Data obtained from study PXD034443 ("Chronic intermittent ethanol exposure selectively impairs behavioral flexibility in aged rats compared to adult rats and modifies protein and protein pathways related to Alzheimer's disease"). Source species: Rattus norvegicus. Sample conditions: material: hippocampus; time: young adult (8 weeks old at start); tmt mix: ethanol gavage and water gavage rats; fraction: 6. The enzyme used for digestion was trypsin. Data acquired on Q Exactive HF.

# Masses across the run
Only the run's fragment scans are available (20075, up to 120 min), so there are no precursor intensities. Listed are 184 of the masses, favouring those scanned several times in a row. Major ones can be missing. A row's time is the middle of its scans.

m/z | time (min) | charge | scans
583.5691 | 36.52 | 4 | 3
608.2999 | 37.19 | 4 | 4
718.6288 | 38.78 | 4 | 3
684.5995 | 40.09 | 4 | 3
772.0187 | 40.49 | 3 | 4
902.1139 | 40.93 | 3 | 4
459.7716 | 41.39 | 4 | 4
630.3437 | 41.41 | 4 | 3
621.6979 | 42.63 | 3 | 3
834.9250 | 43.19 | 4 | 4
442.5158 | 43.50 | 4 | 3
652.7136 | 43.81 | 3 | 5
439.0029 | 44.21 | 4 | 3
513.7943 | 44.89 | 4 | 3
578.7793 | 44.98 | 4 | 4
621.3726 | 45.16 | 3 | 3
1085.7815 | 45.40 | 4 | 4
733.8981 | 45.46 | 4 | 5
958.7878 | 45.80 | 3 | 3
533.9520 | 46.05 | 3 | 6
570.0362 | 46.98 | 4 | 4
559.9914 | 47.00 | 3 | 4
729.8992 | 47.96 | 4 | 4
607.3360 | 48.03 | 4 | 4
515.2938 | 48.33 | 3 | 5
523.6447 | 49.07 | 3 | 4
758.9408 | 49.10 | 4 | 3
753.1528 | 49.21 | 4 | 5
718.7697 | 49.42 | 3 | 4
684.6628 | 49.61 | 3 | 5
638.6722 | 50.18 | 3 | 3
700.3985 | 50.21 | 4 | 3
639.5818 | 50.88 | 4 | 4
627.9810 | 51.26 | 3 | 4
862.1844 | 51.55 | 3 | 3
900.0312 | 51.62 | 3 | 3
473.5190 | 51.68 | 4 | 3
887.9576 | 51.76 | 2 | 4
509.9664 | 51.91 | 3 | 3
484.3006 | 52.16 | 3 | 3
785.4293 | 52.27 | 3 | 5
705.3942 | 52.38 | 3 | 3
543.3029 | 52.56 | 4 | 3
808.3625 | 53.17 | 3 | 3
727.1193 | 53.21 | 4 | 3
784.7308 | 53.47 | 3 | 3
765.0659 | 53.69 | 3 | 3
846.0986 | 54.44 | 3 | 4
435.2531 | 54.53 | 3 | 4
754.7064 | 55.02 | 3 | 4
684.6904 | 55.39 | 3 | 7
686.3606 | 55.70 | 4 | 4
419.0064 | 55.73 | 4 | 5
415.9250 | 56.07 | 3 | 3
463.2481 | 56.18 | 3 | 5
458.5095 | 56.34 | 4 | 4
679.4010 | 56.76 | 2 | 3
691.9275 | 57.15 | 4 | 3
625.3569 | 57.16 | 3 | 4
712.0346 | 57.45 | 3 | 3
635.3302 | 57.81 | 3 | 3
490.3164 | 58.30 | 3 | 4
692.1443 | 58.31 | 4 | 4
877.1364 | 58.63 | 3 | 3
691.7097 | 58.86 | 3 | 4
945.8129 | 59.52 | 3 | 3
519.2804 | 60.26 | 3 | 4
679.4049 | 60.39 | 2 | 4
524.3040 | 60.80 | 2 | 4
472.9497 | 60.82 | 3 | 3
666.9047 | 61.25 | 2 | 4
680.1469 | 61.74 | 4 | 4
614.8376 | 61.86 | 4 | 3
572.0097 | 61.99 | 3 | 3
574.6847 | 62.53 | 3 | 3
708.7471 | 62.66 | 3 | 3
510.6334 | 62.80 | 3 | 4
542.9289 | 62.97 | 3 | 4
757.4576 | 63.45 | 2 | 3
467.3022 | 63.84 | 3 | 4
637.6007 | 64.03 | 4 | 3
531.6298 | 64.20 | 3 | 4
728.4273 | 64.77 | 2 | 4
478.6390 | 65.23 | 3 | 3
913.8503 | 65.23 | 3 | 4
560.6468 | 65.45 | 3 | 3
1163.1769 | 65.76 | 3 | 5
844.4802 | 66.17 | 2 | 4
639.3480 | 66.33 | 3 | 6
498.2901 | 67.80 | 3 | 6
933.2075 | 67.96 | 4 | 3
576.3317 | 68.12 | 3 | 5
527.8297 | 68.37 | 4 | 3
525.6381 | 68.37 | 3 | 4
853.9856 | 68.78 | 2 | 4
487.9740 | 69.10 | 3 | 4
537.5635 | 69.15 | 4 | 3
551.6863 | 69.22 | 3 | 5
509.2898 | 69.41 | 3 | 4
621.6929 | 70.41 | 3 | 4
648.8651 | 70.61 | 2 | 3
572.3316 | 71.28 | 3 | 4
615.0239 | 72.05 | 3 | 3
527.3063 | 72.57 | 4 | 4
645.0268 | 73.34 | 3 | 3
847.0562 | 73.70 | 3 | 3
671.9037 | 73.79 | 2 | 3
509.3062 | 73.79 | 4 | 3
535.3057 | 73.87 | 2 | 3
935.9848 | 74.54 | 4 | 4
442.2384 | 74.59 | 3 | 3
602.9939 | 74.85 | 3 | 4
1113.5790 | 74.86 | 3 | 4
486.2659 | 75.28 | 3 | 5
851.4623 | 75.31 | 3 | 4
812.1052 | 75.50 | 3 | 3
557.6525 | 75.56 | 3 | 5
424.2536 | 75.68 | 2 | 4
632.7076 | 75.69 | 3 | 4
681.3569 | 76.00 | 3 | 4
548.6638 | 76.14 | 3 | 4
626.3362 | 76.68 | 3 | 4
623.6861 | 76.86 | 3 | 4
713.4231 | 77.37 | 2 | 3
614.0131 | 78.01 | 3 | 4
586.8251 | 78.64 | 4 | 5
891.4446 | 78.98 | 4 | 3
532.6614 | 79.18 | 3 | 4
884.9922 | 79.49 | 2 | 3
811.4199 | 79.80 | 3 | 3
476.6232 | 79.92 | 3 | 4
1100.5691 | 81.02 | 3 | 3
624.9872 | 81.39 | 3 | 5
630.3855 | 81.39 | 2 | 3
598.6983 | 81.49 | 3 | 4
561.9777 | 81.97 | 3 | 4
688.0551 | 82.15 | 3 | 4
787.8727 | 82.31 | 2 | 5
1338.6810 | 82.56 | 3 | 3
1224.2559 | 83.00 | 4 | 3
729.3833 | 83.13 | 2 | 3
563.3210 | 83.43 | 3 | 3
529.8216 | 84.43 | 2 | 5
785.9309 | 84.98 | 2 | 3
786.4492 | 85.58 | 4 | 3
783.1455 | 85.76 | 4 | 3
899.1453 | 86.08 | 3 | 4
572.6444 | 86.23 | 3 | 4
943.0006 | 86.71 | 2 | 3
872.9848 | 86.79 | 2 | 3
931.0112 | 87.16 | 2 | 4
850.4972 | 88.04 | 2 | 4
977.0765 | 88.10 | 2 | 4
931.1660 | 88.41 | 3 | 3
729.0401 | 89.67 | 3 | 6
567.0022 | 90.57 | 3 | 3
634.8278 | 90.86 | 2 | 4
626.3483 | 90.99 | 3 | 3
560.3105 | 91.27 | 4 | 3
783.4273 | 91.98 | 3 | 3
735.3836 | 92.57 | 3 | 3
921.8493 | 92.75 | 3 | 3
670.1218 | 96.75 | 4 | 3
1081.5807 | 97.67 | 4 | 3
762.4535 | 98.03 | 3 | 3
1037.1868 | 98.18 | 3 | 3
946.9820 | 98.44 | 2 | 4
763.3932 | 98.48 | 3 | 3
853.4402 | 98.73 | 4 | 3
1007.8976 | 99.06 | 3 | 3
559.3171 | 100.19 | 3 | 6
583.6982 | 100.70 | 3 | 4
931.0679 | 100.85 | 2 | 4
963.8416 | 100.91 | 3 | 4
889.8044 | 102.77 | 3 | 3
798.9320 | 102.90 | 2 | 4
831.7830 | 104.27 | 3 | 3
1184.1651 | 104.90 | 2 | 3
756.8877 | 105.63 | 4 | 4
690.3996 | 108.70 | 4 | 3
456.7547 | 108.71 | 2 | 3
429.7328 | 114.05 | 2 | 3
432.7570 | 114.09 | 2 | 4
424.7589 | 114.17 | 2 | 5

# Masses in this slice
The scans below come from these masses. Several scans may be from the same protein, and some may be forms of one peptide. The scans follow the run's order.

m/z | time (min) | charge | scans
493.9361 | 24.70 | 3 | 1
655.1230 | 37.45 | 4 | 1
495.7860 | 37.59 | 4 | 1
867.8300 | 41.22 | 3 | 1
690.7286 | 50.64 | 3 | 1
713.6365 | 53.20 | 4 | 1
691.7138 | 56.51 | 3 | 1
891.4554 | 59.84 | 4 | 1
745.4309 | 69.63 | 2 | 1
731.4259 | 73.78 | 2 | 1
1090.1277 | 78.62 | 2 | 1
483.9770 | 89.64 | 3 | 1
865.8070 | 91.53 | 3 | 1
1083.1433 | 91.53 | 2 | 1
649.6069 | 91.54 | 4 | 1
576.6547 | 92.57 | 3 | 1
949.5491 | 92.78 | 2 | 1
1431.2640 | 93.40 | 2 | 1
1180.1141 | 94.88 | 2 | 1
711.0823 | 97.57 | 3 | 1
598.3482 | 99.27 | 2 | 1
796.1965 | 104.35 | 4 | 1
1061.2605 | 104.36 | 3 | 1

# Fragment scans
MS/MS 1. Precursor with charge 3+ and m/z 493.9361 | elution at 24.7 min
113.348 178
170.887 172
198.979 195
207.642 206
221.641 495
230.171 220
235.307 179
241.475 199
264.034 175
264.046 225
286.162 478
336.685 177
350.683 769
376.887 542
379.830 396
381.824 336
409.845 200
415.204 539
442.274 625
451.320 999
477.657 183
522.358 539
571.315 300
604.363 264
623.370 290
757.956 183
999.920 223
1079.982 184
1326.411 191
Putative IDs:
  [+304.2071]-HEEEEAK[+304.2071]	99%
Protein: Proteasome subunit alpha type-4 (Psma4, P21670)
Ions assigned: 221.641 = b1 2+, 286.162 = b2 2+, 350.683 = b3 2+, 415.204 = b4 2+, 442.274 = b1, 451.320 = y1, 522.358 = y2, 571.315 = b2

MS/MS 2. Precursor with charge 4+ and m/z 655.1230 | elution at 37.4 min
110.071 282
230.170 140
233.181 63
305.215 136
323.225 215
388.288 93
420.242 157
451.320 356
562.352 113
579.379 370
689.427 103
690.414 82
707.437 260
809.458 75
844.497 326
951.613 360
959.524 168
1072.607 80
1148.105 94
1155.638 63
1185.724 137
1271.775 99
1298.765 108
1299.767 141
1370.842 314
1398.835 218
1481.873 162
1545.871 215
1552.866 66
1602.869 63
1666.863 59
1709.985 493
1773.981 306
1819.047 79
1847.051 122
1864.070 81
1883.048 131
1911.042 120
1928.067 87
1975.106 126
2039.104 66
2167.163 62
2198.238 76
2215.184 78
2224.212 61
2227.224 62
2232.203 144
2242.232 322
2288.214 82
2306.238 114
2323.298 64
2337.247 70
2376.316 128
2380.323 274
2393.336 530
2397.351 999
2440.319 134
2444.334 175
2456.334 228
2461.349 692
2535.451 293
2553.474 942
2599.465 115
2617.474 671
Putative IDs:
  [+304.2071]-DVK[+304.2071]PHNVM[+15.9949]IDHQQK[+304.2071]	99%
Protein: Casein kinase II subunit alpha (Csnk2a2, F7FH41)
Ions assigned: 110.071 = imm. H, 305.215 = intact tag, 420.242 = b1, 451.320 = y1, 562.352 = y2-NH3, 579.379 = y2, 689.427 = y3-H2O, 690.414 = y3-NH3, 707.437 = y3, 844.497 = y4, 951.613 = b3, 959.524 = y5, 1072.607 = y6, 1155.638 = y7-CH4SO, 1185.724 = b5, 1271.775 = a6, 1299.767 = b6, 1370.842 = a7, 1398.835 = b7, 1481.873 = b8-CH4SO, 1545.871 = b8, 1602.869 = y11-CH4SO, 1666.863 = y11, 1709.985 = b10-CH4SO, 1773.981 = b10, 1847.051 = b11-CH4SO, 1883.048 = a11, 1911.042 = b11, 1975.106 = b12-CH4SO, 2039.104 = b12, 2167.163 = b13, 2198.238 = y13, 2617.474 = p

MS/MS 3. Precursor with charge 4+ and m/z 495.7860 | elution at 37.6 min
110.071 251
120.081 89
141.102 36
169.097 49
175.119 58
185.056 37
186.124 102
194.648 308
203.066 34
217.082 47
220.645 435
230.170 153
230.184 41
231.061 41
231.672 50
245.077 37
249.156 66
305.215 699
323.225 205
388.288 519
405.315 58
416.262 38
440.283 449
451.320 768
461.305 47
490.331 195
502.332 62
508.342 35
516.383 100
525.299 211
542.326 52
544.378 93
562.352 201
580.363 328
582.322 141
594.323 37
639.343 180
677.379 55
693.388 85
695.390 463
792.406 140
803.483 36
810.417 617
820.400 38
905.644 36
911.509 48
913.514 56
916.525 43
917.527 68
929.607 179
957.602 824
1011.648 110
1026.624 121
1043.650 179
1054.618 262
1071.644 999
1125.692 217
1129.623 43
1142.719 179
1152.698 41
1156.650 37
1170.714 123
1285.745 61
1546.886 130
Putative IDs:
  [+304.2071]-K[+304.2071]GYNVN[+0.9840]DEK[+304.2071]	99%
Protein: Brain acid soluble protein 1 (Basp1, Q05175)
Ions assigned: 203.066 = internal-N[+0.9840]D-CO, 217.082 = internal-DE-CO, 231.061 = internal-N[+0.9840]D, 245.077 = internal-DE, 305.215 = intact tag, 451.320 = y1, 562.352 = y2-H2O, 580.363 = y2, 677.379 = y3-H2O, 695.390 = y3, 792.406 = y4-H2O, 810.417 = y4, 929.607 = a3, 957.602 = b3, 1043.650 = a4, 1054.618 = b4-NH3, 1071.644 = b4, 1142.719 = a5, 1152.698 = b5-H2O, 1170.714 = b5, 1285.745 = b6

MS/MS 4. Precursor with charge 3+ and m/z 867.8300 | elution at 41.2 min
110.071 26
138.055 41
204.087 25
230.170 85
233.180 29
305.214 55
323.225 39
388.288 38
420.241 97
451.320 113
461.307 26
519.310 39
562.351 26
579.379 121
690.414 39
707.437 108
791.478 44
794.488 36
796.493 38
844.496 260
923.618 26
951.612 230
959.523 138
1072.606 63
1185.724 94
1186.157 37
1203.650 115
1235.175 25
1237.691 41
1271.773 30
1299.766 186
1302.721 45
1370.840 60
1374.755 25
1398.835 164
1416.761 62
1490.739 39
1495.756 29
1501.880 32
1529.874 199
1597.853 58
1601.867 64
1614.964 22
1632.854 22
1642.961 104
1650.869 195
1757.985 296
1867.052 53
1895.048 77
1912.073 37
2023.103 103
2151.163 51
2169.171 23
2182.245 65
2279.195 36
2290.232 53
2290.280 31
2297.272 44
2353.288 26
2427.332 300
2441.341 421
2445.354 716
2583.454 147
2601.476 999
Against scan 2, this peptide measures about 15.99 Da lighter. The peaks in common include scan 2's b6, b7, y1, y2, y3, y4, y5 and y6. Moved by the same mass: that scan's b8 to 1529.874, b10 to 1757.985, b11 to 1895.048, b12 to 2023.103, b13 to 2151.163.
Putative IDs:
  [+304.2071]-DVK[+304.2071]PHNVMIDHQQK[+304.2071]	99%
Protein: Casein kinase II subunit alpha (Csnk2a2, F7FH41)
Ions assigned: 110.071 = imm. H, 305.214 = intact tag, 420.241 = b1, 451.320 = y1, 519.310 = b2, 562.351 = y2-NH3, 579.379 = y2, 690.414 = y3-NH3, 707.437 = y3, 844.496 = y4, 923.618 = a3, 951.612 = b3, 959.523 = y5, 1072.606 = y6, 1185.724 = b5, 1203.650 = y7, 1271.773 = a6, 1299.766 = b6, 1302.721 = y8, 1370.840 = a7, 1398.835 = b7, 1416.761 = y9, 1501.880 = a8, 1529.874 = b8, 1614.964 = a9, 1632.854 = y11-H2O, 1642.961 = b9, 1650.869 = y11, 1757.985 = b10, 1867.052 = a11, 1895.048 = b11, 2023.103 = b12, 2151.163 = b13, 2182.245 = y13, 2601.476 = p

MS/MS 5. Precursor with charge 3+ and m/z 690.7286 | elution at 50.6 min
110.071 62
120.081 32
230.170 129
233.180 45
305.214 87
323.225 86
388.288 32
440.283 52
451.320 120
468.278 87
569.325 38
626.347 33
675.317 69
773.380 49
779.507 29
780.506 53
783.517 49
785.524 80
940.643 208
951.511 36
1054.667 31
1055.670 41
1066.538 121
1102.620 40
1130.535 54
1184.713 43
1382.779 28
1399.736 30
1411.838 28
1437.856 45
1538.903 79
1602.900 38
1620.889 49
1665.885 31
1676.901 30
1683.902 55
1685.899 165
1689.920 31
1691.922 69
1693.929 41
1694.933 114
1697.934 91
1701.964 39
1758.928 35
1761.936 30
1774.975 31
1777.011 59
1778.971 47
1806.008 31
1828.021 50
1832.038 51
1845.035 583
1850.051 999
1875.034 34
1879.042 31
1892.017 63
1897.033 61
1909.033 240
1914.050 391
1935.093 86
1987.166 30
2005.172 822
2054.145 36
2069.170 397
Putative IDs:
  [+304.2071]-YTGM[+15.9949]LEDGK[+304.2071]K[+304.2071]	90%
Protein: Peptidyl-prolyl cis-trans isomerase FKBP1A (Fkbp1a, Q62658)
Ions assigned: 305.214 = intact tag, 440.283 = a1, 451.320 = y1, 468.278 = b1, 569.325 = b2, 626.347 = b3, 773.380 = b4, 940.643 = y3, 951.511 = b6-CH4SO, 1055.670 = y4, 1066.538 = b7-CH4SO, 1130.535 = b7, 1184.713 = y5, 1437.856 = y8-CH4SO, 1538.903 = y9-CH4SO, 1602.900 = y9

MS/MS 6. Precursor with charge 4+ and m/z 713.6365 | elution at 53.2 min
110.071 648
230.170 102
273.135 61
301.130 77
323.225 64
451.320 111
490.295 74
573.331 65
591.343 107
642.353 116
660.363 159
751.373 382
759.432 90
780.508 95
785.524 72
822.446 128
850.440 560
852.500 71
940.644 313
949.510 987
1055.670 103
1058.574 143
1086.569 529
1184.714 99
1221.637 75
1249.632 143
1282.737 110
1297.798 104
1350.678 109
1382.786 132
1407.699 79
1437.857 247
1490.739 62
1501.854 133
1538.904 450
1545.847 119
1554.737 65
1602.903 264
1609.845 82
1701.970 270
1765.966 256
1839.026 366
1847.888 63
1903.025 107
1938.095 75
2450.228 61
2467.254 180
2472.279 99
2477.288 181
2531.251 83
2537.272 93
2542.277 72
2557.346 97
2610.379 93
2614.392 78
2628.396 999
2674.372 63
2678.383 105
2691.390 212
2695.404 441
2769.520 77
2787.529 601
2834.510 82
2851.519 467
Relative to scan 5, this peptide measures about 781.35 Da heavier. Recurring here: that scan's y1, y3, y4, y5 and y9. Shifted by that mass: that scan's b1 to 1249.632 (b8 here), b2 to 1350.678 (b9 here), b3 to 1407.699 (b10 here), b4 to 1554.737 (b11 here).
Putative IDs:
  [+304.2071]-GQTC[+57.0215]VVHYTGM[+15.9949]LEDGK[+304.2071]K[+304.2071]	99%
Protein: Peptidyl-prolyl cis-trans isomerase FKBP1A (Fkbp1a, Q62658)
Ions assigned: 110.071 = imm. H, 273.135 = internal-HY-CO, 301.130 = internal-HY, 451.320 = y1, 490.295 = b2, 573.331 = b3-H2O, 591.343 = b3, 751.373 = b4, 822.446 = a5, 850.440 = b5, 940.644 = y3, 949.510 = b6, 1055.670 = y4, 1058.574 = a7, 1086.569 = b7, 1184.714 = y5, 1221.637 = a8, 1249.632 = b8, 1297.798 = y6, 1350.678 = b9, 1407.699 = b10, 1437.857 = y8-CH4SO, 1490.739 = b11-CH4SO, 1501.854 = y8, 1538.904 = y9-CH4SO, 1554.737 = b11, 1602.903 = y9, 1701.970 = y10-CH4SO, 1765.966 = y10, 1839.026 = y11-CH4SO, 1847.888 = b14-CH4SO, 1903.025 = y11, 1938.095 = y12-CH4SO, 2472.279 = y16-H2O, 2851.519 = p

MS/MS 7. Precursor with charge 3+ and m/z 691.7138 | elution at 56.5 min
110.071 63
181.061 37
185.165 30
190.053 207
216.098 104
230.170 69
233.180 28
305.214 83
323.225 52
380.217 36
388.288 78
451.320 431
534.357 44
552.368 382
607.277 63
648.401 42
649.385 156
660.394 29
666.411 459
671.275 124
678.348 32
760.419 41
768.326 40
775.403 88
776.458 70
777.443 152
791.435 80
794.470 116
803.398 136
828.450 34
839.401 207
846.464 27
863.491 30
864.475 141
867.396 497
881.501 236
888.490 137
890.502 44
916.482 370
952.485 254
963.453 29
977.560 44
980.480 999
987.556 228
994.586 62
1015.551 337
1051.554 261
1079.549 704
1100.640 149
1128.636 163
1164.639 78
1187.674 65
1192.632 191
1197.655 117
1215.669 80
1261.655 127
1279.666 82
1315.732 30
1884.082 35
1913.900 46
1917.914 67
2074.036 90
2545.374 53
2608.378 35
Putative IDs:
  [+42.0106]-M[+15.9949]MGHRPVLVLSQNTK[+304.2071]	70%
  [+42.0106]-MM[+15.9949]GHRPVLVLSQNTK[+304.2071]	30%
Protein: T-complex protein 1 subunit gamma (Cct3, Q6P502)
Ions assigned under the best match: 110.071 = imm. H, 190.053 = b1, 216.098 = internal-SQ, 305.214 = intact tag, 451.320 = y1, 534.357 = y2-H2O, 552.368 = y2, 607.277 = b5-CH4SO, 648.401 = y3-H2O, 649.385 = y3-NH3, 666.411 = y3, 671.275 = b5, 768.326 = b6, 776.458 = y4-H2O, 777.443 = y4-NH3, 794.470 = y4, 803.398 = b14-NH3 2+, 839.401 = a7, 863.491 = y5-H2O, 864.475 = y5-NH3, 867.396 = b7, 881.501 = y5, 916.482 = b8-CH4SO, 952.485 = a8, 963.453 = b8-NH3, 977.560 = y6-NH3, 980.480 = b8, 994.586 = y6, 1015.551 = b9-CH4SO, 1051.554 = a9, 1079.549 = b9, 1128.636 = b10-CH4SO, 1164.639 = a10, 1192.632 = b10, 1215.669 = b11-CH4SO, 1261.655 = b11-H2O, 1279.666 = b11, 1884.082 = y14

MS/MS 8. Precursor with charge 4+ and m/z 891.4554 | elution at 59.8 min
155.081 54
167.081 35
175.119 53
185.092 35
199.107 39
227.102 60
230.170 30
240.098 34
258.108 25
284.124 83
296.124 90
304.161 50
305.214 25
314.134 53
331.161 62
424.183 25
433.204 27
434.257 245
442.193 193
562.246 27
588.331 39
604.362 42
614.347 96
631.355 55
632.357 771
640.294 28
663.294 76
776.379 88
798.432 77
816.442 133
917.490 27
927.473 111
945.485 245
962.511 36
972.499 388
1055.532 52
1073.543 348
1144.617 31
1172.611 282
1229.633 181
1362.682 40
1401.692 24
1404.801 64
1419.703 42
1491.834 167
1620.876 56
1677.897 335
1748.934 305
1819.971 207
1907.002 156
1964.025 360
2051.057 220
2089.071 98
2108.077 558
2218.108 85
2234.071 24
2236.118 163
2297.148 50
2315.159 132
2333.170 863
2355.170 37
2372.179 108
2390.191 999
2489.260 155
Putative IDs:
  [+304.2071]-EPTPSEQVGPEGSGSAAGESK[+304.2071]PVLTEEER	99%
Protein: UBX domain-containing protein 1 (Ubxn1, Q499N6)
Ions assigned: 155.081 = internal-GP, 167.081 = internal-PS-H2O, 175.119 = y1, 185.092 = internal-PS, 199.107 = internal-PT, 227.102 = internal-PE, 240.098 = internal-EQ-H2O, 258.108 = internal-EQ, 284.124 = internal-GPE, 296.124 = internal-PSE-H2O, 304.161 = y2, 305.214 = intact tag, 314.134 = internal-PSE, 433.204 = y3, 434.257 = b1, 442.193 = internal-PSEQ, 562.246 = y4, 604.362 = a3, 614.347 = b3-H2O, 632.357 = b3, 640.294 = internal-PTPSEQ, 663.294 = y5, 776.379 = y6, 798.432 = b5-H2O, 816.442 = b5, 917.490 = a6, 927.473 = b6-H2O, 945.485 = b6, 972.499 = y8, 1055.532 = b7-H2O, 1073.543 = b7, 1144.617 = a8, 1172.611 = b8, 1229.633 = b9, 1404.801 = y9, 1491.834 = y10, 1620.876 = y11, 1677.897 = y12, 1748.934 = y13, 1819.971 = y14, 1907.002 = y15, 1964.025 = y16, 2051.057 = y17, 2108.077 = y18

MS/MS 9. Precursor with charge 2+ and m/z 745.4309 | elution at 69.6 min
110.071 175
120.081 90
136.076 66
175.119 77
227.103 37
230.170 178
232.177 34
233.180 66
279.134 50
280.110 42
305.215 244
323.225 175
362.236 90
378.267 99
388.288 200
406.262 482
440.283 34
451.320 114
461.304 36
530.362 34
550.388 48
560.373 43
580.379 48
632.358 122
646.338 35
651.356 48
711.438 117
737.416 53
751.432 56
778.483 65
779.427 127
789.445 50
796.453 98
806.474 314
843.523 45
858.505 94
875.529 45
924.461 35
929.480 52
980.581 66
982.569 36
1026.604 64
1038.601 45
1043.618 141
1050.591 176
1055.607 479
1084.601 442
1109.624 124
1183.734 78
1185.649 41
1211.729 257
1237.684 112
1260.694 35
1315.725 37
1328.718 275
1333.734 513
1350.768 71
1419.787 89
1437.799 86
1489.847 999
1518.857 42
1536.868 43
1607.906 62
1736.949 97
Putative IDs:
  [+304.2071]-TPEFK[+304.2071]PY	80%
Protein: MAGUK p55 subfamily member 3 (Mpp3, O88954), if the peptide is right
Ions assigned: 120.081 = imm. F, 136.076 = imm. Y, 279.134 = y2, 305.215 = intact tag, 378.267 = a1, 406.262 = b1, 632.358 = b3, 711.438 = y3, 751.432 = a4, 779.427 = b4, 806.474 = internal-PEFK[+304.2071], 858.505 = y4, 1084.601 = y6, 1183.734 = a5, 1211.729 = b5, 1489.847 = p

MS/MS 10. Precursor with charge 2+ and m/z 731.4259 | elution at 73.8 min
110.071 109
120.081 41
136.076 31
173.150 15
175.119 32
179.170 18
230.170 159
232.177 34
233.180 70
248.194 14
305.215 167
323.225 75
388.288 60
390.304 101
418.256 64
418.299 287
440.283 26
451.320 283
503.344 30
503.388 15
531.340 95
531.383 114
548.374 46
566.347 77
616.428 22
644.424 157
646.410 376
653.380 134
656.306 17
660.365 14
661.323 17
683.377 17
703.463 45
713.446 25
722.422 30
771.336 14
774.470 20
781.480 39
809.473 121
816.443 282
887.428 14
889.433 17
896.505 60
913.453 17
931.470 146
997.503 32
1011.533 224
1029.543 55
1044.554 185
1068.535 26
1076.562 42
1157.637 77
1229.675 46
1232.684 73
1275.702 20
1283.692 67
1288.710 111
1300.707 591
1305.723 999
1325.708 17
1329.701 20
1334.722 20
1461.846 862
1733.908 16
Putative IDs:
  [+304.2071]-LLDYSDK[+304.2071]	99%
Protein: Leucine rich repeat containing 40 (Lrrc40, A0A8I6GL58)
Ions assigned: 136.076 = imm. Y, 305.215 = intact tag, 390.304 = a1, 418.299 = b1, 451.320 = y1, 503.388 = a2, 531.383 = b2, 566.347 = y2, 646.410 = b3, 653.380 = y3, 722.422 = p-H2O 2+, 781.480 = a4, 809.473 = b4, 816.443 = y4, 896.505 = b5, 913.453 = y5-H2O, 931.470 = y5, 1011.533 = b6, 1044.554 = y6, 1461.846 = p

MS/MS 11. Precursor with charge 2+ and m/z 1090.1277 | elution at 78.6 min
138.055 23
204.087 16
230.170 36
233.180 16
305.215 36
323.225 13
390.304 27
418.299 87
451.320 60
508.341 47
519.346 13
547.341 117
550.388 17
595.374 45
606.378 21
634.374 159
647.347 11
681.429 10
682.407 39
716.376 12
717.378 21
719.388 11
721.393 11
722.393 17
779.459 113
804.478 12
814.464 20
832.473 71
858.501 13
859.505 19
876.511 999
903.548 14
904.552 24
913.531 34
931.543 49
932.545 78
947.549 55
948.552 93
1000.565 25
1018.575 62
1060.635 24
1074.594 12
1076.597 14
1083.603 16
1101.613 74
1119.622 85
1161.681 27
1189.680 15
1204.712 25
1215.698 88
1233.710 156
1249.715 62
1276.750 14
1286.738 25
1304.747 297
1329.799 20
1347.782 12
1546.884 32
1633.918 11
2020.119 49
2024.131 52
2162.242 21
Putative IDs:
  [+304.2071]-LESPTVSTLAPPSSGK[+304.2071]	99%
Protein: Pyrroline-5-carboxylate reductase 2 (Pycr2, Q6AY23)
Ions assigned: 305.215 = intact tag, 390.304 = a1, 418.299 = b1, 451.320 = y1, 508.341 = y2, 519.346 = a2, 547.341 = b2, 595.374 = y3, 606.378 = a3, 634.374 = b3, 682.407 = y4, 779.459 = y5, 804.478 = a5, 814.464 = b5-H2O, 832.473 = b5, 858.501 = y6-H2O, 876.511 = y6, 903.548 = a6, 913.531 = b6-H2O, 931.543 = b6, 947.549 = y7, 1000.565 = b7-H2O, 1018.575 = b7, 1060.635 = y8, 1101.613 = b8-H2O, 1119.622 = b8, 1161.681 = y9, 1347.782 = y11

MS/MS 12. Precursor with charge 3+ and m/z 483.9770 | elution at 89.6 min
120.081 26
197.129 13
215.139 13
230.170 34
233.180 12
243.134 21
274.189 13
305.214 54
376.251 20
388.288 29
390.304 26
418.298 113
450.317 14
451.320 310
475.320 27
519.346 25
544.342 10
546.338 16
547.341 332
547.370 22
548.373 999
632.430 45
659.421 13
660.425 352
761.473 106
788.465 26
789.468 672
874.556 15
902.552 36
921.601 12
Putative IDs:
  [+304.2071]-LELELPK[+304.2071]	99%
Protein: Isoform 3 of 3',5'-cyclic-AMP phosphodiesterase 4B (Pde4b, P14646-1) (or a close relative)
Ions assigned: 215.139 = internal-EL-CO, 243.134 = internal-EL, 305.214 = intact tag, 390.304 = a1, 418.298 = b1, 451.320 = y1, 519.346 = a2, 547.341 = b2, 548.373 = y2, 632.430 = a3, 660.425 = b3, 761.473 = a4, 789.468 = b4, 874.556 = a5, 902.552 = b5

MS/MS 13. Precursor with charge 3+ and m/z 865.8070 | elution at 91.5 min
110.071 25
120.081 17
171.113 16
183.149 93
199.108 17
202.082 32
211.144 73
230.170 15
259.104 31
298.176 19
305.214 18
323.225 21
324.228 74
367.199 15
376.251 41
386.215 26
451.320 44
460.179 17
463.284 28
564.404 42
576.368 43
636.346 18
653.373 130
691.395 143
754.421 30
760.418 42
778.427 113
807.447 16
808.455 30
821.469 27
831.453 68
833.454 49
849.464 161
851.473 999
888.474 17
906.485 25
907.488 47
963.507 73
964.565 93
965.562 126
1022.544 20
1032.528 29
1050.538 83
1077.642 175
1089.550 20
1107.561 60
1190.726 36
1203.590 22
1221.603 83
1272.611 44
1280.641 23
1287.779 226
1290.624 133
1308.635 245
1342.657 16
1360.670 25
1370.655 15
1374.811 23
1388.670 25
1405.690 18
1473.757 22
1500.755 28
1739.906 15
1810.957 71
Putative IDs:
  [+304.2071]-ASLDSAGGSGNSPILLPTPAVGGPR	99%
Protein: Rhotekin (Rtkn, Q6V7V2)
Ions assigned: 171.113 = internal-AV, 183.149 = internal-PI-CO, 199.108 = internal-PT, 202.082 = internal-NS, 211.144 = internal-PI, 259.104 = internal-SGN, 298.176 = internal-SPI, 305.214 = intact tag, 324.228 = internal-PIL, 367.199 = internal-PTPA, 376.251 = b1, 386.215 = y4, 463.284 = b2, 576.368 = b3, 636.346 = y7-NH3, 653.373 = y7, 691.395 = b4, 754.421 = y8, 760.418 = b5-H2O, 778.427 = b5, 821.469 = a6, 831.453 = b6-H2O, 849.464 = b6, 851.473 = y9, 888.474 = b7-H2O, 906.485 = b7, 963.507 = b8, 964.565 = y10, 1022.544 = a9, 1032.528 = b9-H2O, 1050.538 = b9, 1077.642 = y11, 1089.550 = b10-H2O, 1107.561 = b10, 1190.726 = y12, 1203.590 = b11-H2O, 1221.603 = b11, 1280.641 = a12, 1287.779 = y13, 1290.624 = b12-H2O, 1308.635 = b12, 1374.811 = y14, 1388.670 = b13-NH3, 1405.690 = b13, 1500.755 = b14-H2O

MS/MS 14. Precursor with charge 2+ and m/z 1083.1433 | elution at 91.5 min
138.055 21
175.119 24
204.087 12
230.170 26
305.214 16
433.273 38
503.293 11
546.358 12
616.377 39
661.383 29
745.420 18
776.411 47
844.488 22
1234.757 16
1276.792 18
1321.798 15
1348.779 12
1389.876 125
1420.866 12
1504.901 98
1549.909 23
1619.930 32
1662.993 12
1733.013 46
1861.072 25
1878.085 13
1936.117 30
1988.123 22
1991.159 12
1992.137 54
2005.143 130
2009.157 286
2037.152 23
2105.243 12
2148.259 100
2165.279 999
Putative IDs:
  [+304.2071]-QLDDLK[+304.2071]VELSQLR	99%
Protein: Large ribosomal subunit protein uL29 (Rpl35, P17078)
Ions assigned: 175.119 = y1, 305.214 = intact tag, 433.273 = b1, 503.293 = y4, 546.358 = b2, 616.377 = y5, 661.383 = b3, 745.420 = y6, 776.411 = b4, 844.488 = y7, 1276.792 = y8, 1321.798 = b6, 1389.876 = y9, 1420.866 = b7, 1504.901 = y10, 1549.909 = b8, 1619.930 = y11, 1662.993 = b9, 1733.013 = y12, 1861.072 = b11-NH3, 1878.085 = b11, 1991.159 = b12, 2165.279 = p

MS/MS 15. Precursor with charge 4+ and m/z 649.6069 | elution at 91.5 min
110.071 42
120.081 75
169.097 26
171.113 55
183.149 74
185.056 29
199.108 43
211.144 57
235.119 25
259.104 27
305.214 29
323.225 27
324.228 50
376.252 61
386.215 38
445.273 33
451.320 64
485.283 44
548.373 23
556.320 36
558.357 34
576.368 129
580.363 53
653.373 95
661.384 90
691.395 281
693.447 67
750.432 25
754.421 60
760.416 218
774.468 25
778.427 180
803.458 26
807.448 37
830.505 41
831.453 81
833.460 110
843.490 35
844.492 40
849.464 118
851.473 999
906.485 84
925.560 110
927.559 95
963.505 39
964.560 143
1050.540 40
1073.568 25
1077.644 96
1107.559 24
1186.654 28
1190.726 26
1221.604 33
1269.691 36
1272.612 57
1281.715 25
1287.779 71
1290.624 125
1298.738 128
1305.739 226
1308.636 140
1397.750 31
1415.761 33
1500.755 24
The same neutral mass as scan 13, in a different charge state and at about the same time. The peaks in common include that scan's y4, y7, y8, y9, y10, y11, y12 and y13.
Putative IDs:
  [+304.2071]-ASLDSAGGSGNSPILLPTPAVGGPR	99%
Protein: Rhotekin (Rtkn, Q6V7V2)
Ions assigned: 169.097 = internal-PA, 171.113 = internal-AV, 183.149 = internal-PI-CO, 199.108 = internal-PT, 211.144 = internal-PI, 259.104 = internal-SGN, 305.214 = intact tag, 324.228 = internal-PIL, 376.252 = b1, 386.215 = y4, 445.273 = b2-H2O, 485.283 = y5, 548.373 = a3, 556.320 = y6, 558.357 = b3-H2O, 576.368 = b3, 653.373 = y7, 691.395 = b4, 750.432 = a5, 754.421 = y8, 760.416 = b5-H2O, 778.427 = b5, 831.453 = b6-H2O, 833.460 = y9-H2O, 849.464 = b6, 851.473 = y9, 906.485 = b7, 963.505 = b8, 964.560 = y10, 1050.540 = b9, 1077.644 = y11, 1107.559 = b10, 1190.726 = y12, 1221.604 = b11, 1287.779 = y13, 1290.624 = b12-H2O, 1308.636 = b12, 1500.755 = b14-H2O

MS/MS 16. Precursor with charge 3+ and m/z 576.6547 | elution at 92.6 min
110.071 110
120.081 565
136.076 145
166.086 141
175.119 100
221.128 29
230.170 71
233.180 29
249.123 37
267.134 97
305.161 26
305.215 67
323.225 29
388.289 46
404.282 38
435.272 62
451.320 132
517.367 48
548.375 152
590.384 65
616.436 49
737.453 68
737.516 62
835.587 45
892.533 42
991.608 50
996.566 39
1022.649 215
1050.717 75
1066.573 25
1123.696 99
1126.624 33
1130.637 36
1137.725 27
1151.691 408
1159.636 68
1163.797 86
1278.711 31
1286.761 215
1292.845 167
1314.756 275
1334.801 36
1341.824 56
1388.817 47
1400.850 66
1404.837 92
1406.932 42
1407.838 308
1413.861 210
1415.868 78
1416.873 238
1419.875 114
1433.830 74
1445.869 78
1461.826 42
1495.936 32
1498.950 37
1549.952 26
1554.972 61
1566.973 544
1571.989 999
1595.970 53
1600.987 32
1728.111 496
Putative IDs:
  [+304.2071]-K[+304.2071]IGDEYFTF	99%
Protein: T-complex protein 1 subunit gamma (Cct3, Q6P502)
Ions assigned: 120.081 = imm. F, 136.076 = imm. Y, 166.086 = y1, 249.123 = y2-H2O, 267.134 = y2, 305.215 = intact tag, 737.516 = b1, 1022.649 = b4, 1123.696 = a5, 1151.691 = b5, 1286.761 = a6, 1314.756 = b6, 1433.830 = a7, 1461.826 = b7

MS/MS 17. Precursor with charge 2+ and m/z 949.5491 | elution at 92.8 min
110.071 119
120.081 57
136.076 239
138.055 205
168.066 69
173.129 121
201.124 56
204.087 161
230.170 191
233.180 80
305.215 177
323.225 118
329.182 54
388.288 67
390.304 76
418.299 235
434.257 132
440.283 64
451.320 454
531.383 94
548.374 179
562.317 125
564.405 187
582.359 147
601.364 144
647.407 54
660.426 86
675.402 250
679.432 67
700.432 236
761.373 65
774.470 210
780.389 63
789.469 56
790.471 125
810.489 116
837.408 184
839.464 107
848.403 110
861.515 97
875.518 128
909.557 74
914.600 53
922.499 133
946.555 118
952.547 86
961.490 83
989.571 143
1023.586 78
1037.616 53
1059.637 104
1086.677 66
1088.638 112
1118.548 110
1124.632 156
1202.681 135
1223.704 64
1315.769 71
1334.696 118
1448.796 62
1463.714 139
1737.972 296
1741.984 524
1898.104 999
Putative IDs:
  [+304.2071]-EQLVTALC[+57.0215]DIK[+304.2071]	99%
Protein: Proteasome subunit alpha type-4 (Psma4, P21670)
Ions assigned: 305.215 = intact tag, 434.257 = b1, 451.320 = y1, 562.317 = b2, 564.405 = y2, 647.407 = a3, 675.402 = b3, 679.432 = y3, 774.470 = b4, 839.464 = y4, 875.518 = b5, 946.555 = b6, 952.547 = y5, 1023.586 = y6, 1059.637 = b7, 1124.632 = y7, 1223.704 = y8, 1334.696 = b9, 1898.104 = p

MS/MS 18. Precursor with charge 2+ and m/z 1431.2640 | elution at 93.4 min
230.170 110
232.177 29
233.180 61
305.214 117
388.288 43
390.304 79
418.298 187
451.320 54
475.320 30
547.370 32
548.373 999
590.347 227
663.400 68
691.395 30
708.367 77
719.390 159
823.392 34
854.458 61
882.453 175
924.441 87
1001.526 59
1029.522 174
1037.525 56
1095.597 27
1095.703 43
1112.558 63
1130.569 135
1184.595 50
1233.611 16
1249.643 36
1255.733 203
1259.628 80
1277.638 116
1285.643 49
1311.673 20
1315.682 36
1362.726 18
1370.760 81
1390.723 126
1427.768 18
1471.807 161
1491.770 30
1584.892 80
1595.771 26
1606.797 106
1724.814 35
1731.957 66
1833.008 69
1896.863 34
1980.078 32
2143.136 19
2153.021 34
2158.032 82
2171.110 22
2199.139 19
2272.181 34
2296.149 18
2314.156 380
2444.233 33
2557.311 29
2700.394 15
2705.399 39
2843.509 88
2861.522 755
Putative IDs:
  [+304.2071]-IGDEYFTFITDC[+57.0215]K[+304.2071]DPK[+304.2071]	99%
Protein: T-complex protein 1 subunit gamma (Cct3, Q6P502)
Ions assigned: 305.214 = intact tag, 390.304 = a1, 418.298 = b1, 451.320 = y1, 475.320 = b2, 548.373 = y2, 590.347 = b3, 663.400 = y3, 691.395 = a4, 708.367 = internal-DC[+57.0215]K[+304.2071], 719.390 = b4, 823.392 = internal-DC[+57.0215]K[+304.2071]D, 854.458 = a5, 882.453 = b5, 1001.526 = a6, 1029.522 = b6, 1095.703 = y4, 1112.558 = b7-H2O, 1130.569 = b7, 1249.643 = a8, 1255.733 = y5, 1259.628 = b8-H2O, 1277.638 = b8, 1362.726 = a9, 1370.760 = y6, 1390.723 = b9, 1471.807 = y7, 1491.770 = b10, 1584.892 = y8, 1606.797 = b11, 1731.957 = y9, 1833.008 = y10, 1980.078 = y11, 2143.136 = y12, 2199.139 = b13, 2272.181 = y13, 2296.149 = b14-H2O, 2314.156 = b14, 2444.233 = y15, 2861.522 = p

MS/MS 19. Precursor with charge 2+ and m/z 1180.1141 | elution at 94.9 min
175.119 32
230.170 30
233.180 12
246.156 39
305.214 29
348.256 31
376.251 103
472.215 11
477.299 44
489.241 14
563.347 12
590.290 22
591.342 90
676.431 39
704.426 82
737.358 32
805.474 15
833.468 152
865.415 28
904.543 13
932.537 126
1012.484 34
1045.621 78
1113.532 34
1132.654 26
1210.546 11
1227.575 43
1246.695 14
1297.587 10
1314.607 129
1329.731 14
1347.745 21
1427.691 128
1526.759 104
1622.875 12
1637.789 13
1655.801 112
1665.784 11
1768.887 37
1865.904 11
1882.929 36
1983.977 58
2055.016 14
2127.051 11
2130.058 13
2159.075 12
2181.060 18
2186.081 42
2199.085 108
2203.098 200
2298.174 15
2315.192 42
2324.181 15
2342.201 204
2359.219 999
Putative IDs:
  [+304.2071]-ATNIEVLSNTFQFTNEAR	99%
Protein: Cold shock domain-containing protein E1 (Csde1, P18395)
Ions assigned: 175.119 = y1, 246.156 = y2, 305.214 = intact tag, 348.256 = a1, 376.251 = b1, 472.215 = y4-NH3, 477.299 = b2, 489.241 = y4, 563.347 = a3, 590.290 = y5, 591.342 = b3, 676.431 = a4, 704.426 = b4, 737.358 = y6, 805.474 = a5, 833.468 = b5, 865.415 = y7, 904.543 = a6, 932.537 = b6, 1012.484 = y8, 1045.621 = b7, 1113.532 = y9, 1132.654 = b8, 1210.546 = y10-NH3, 1227.575 = y10, 1246.695 = b9, 1297.587 = y11-NH3, 1314.607 = y11, 1329.731 = b10-H2O, 1347.745 = b10, 1427.691 = y12, 1526.759 = y13, 1622.875 = b12, 1637.789 = y14-H2O, 1655.801 = y14, 1768.887 = y15, 1865.904 = y16-NH3, 1882.929 = y16, 1983.977 = y17, 2359.219 = p

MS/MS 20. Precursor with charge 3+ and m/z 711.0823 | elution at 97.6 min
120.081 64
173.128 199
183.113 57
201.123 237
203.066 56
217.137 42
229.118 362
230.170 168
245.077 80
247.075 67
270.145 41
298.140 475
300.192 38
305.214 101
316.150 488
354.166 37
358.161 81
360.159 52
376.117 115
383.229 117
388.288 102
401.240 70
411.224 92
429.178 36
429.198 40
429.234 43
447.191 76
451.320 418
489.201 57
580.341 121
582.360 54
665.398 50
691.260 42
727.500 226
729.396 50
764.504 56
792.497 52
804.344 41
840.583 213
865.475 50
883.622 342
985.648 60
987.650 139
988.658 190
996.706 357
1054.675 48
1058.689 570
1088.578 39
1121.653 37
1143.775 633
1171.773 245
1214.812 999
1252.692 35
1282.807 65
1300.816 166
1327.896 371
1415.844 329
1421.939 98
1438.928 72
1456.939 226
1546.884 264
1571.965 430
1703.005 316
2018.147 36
Putative IDs: no confident match

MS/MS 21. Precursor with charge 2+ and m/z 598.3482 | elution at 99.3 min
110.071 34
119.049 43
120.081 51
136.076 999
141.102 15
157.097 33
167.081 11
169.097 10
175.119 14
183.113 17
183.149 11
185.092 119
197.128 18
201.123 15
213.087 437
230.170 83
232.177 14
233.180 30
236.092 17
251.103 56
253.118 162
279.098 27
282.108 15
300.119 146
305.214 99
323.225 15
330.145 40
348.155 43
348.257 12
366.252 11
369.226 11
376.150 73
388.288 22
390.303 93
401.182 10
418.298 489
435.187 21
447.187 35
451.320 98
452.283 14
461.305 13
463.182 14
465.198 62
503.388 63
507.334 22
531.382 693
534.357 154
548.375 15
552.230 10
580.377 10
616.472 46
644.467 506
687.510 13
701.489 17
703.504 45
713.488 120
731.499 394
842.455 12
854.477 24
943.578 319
Putative IDs:
  [+304.2071]-LIISPDYA	95%
Protein: Peptidyl-prolyl cis-trans isomerase FKBP1A (Fkbp1a, Q62658)
Ions assigned: 136.076 = imm. Y, 157.097 = internal-SP-CO, 167.081 = internal-SP-H2O, 183.113 = internal-IS-H2O, 185.092 = internal-SP, 201.123 = internal-IS, 213.087 = internal-PD, 251.103 = internal-DY-CO, 253.118 = y2, 279.098 = internal-DY, 282.108 = internal-SPD-H2O, 300.119 = internal-SPD, 305.214 = intact tag, 376.150 = internal-PDY, 390.303 = a1, 418.298 = b1, 447.187 = y4-H2O, 463.182 = internal-SPDY, 465.198 = y4, 503.388 = a2, 531.382 = b2, 552.230 = y5, 616.472 = a3, 644.467 = b3, 703.504 = a4, 713.488 = b4-H2O, 731.499 = b4, 943.578 = b6

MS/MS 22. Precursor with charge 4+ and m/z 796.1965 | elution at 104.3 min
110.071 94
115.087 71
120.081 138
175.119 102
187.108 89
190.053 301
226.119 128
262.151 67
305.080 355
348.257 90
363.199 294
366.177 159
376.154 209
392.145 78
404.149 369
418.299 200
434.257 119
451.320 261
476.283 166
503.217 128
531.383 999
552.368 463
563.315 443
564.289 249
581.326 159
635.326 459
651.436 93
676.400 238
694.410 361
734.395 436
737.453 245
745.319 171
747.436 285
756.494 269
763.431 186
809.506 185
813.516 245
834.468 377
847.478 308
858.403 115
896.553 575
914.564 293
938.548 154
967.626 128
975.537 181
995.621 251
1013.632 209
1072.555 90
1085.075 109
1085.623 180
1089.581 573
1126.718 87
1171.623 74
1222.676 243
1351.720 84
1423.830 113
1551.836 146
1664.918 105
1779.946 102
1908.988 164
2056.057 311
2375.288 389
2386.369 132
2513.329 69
Putative IDs:
  [+304.2071]-LLPQGTVIFEDISIEHFEGTVTK[+304.2071]	99%
Protein: Cold shock domain-containing protein E1 (Csde1, P18395)
Ions assigned: 110.071 = imm. H, 120.081 = imm. F, 226.119 = internal-PQ, 392.145 = internal-FED, 418.299 = b1, 451.320 = y1, 531.383 = b2, 552.368 = y2, 651.436 = y3, 756.494 = b4, 809.506 = y5, 813.516 = b5, 896.553 = b6-H2O, 914.564 = b6, 938.548 = y6, 995.621 = b7-H2O, 1013.632 = b7, 1085.075 = y16 2+, 1085.623 = y7, 1126.718 = b8, 1222.676 = y8, 1351.720 = y9, 1551.836 = y11, 1664.918 = y12, 1779.946 = y13, 1908.988 = y14, 2056.057 = y15, 2513.329 = b20-H2O

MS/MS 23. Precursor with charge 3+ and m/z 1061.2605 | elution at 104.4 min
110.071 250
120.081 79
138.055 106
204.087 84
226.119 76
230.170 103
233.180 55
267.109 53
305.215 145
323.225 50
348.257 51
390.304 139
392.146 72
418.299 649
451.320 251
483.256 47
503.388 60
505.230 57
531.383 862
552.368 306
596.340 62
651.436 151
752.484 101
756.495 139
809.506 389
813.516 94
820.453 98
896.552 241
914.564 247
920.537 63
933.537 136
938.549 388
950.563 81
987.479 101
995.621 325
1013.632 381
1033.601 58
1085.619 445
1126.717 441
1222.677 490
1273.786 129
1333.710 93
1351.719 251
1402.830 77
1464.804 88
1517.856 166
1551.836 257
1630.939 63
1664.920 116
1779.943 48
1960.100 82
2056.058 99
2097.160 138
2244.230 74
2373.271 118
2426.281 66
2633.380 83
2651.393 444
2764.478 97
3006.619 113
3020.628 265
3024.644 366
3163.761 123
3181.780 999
The same neutral mass as scan 22, at another charge and at about the same time. Shared peaks include that scan's y6, y7, y8, y9, y11, y12, y13 and y15.
Putative IDs:
  [+304.2071]-LLPQGTVIFEDISIEHFEGTVTK[+304.2071]	99%
Protein: Cold shock domain-containing protein E1 (Csde1, P18395)
Ions assigned: 110.071 = imm. H, 120.081 = imm. F, 226.119 = internal-PQ, 267.109 = internal-EH, 305.215 = intact tag, 390.304 = a1, 392.146 = internal-FED, 418.299 = b1, 451.320 = y1, 483.256 = internal-PQGTV, 503.388 = a2, 505.230 = internal-IFED, 531.383 = b2, 552.368 = y2, 596.340 = internal-PQGTVI, 651.436 = y3, 752.484 = y4, 756.495 = b4, 809.506 = y5, 813.516 = b5, 896.552 = b6-H2O, 914.564 = b6, 920.537 = y6-H2O, 938.549 = y6, 995.621 = b7-H2O, 1013.632 = b7, 1085.619 = y7, 1126.717 = b8, 1222.677 = y8, 1273.786 = b9, 1333.710 = y9-H2O, 1351.719 = y9, 1402.830 = b10, 1464.804 = y10, 1517.856 = b11, 1551.836 = y11, 1630.939 = b12, 1664.920 = y12, 1779.943 = y13, 1960.100 = b15, 2056.058 = y15, 2097.160 = b16, 2244.230 = b17, 2373.271 = b18, 2426.281 = y19, 2633.380 = y21-H2O, 2651.393 = y21, 2764.478 = y22, 3181.780 = p

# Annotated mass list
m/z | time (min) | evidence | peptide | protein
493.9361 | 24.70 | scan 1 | [+304.2071]-HEEEEAK[+304.2071] | Psma4
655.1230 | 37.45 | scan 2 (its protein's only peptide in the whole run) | [+304.2071]-DVK[+304.2071]PHNVM[+15.9949]IDHQQK[+304.2071] | Csnk2a2 (rests on one peptide)
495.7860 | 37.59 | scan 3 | [+304.2071]-K[+304.2071]GYNVN[+0.9840]DEK[+304.2071] | Basp1
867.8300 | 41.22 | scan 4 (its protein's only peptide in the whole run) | [+304.2071]-DVK[+304.2071]PHNVMIDHQQK[+304.2071] | Csnk2a2 (rests on one peptide)
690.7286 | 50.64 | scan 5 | [+304.2071]-YTGM[+15.9949]LEDGK[+304.2071]K[+304.2071] | Fkbp1a
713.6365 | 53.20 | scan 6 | [+304.2071]-GQTC[+57.0215]VVHYTGM[+15.9949]LEDGK[+304.2071]K[+304.2071] | Fkbp1a
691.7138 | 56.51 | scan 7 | [+42.0106]-M[+15.9949]MGHRPVLVLSQNTK[+304.2071] (site uncertain) | Cct3
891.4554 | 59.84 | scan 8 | [+304.2071]-EPTPSEQVGPEGSGSAAGESK[+304.2071]PVLTEEER | Ubxn1
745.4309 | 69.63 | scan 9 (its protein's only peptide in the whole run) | [+304.2071]-TPEFK[+304.2071]PY (uncertain) | Mpp3, if the peptide is right (rests on one peptide)
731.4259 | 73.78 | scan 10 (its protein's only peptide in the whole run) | [+304.2071]-LLDYSDK[+304.2071] | Lrrc40 (rests on one peptide)
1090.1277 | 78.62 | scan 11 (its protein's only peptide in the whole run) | [+304.2071]-LESPTVSTLAPPSSGK[+304.2071] | Pycr2 (rests on one peptide)
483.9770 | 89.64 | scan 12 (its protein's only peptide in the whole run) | [+304.2071]-LELELPK[+304.2071] | Pde4b (or a close relative) (rests on one peptide)
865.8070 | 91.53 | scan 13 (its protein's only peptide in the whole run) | [+304.2071]-ASLDSAGGSGNSPILLPTPAVGGPR | Rtkn (rests on one peptide)
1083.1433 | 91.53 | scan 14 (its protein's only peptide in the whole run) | [+304.2071]-QLDDLK[+304.2071]VELSQLR | Rpl35 (rests on one peptide)
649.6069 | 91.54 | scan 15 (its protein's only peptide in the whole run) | [+304.2071]-ASLDSAGGSGNSPILLPTPAVGGPR | Rtkn (rests on one peptide)
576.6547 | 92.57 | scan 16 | [+304.2071]-K[+304.2071]IGDEYFTF | Cct3
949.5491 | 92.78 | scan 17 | [+304.2071]-EQLVTALC[+57.0215]DIK[+304.2071] | Psma4
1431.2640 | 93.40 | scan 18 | [+304.2071]-IGDEYFTFITDC[+57.0215]K[+304.2071]DPK[+304.2071] | Cct3
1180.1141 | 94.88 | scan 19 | [+304.2071]-ATNIEVLSNTFQFTNEAR | Csde1
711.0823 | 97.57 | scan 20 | unknown | -
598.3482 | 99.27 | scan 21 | [+304.2071]-LIISPDYA | Fkbp1a
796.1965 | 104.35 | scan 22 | [+304.2071]-LLPQGTVIFEDISIEHFEGTVTK[+304.2071] | Csde1
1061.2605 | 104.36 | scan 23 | [+304.2071]-LLPQGTVIFEDISIEHFEGTVTK[+304.2071] | Csde1

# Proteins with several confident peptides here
- Scans 1 and 17: 2 peptides of Proteasome subunit alpha type-4 (Psma4, P21670). These scans cover residues 108-118 and 240-246 of its 261 residues.
- Scans 5, 6 and 21: 3 peptides of Peptidyl-prolyl cis-trans isomerase FKBP1A (Fkbp1a, Q62658). These scans cover residues 20-36 and 75-82 of its 108 residues.
- Scans 7, 16 and 18: 3 peptides of T-complex protein 1 subunit gamma (Cct3, Q6P502). These scans cover residues 1-15 and 354-370 of its 545 residues.
- Scans 19, 22 and 23: 2 peptides of Cold shock domain-containing protein E1 (Csde1, P18395). These scans cover residues 247-269 and 331-348 of its 798 residues.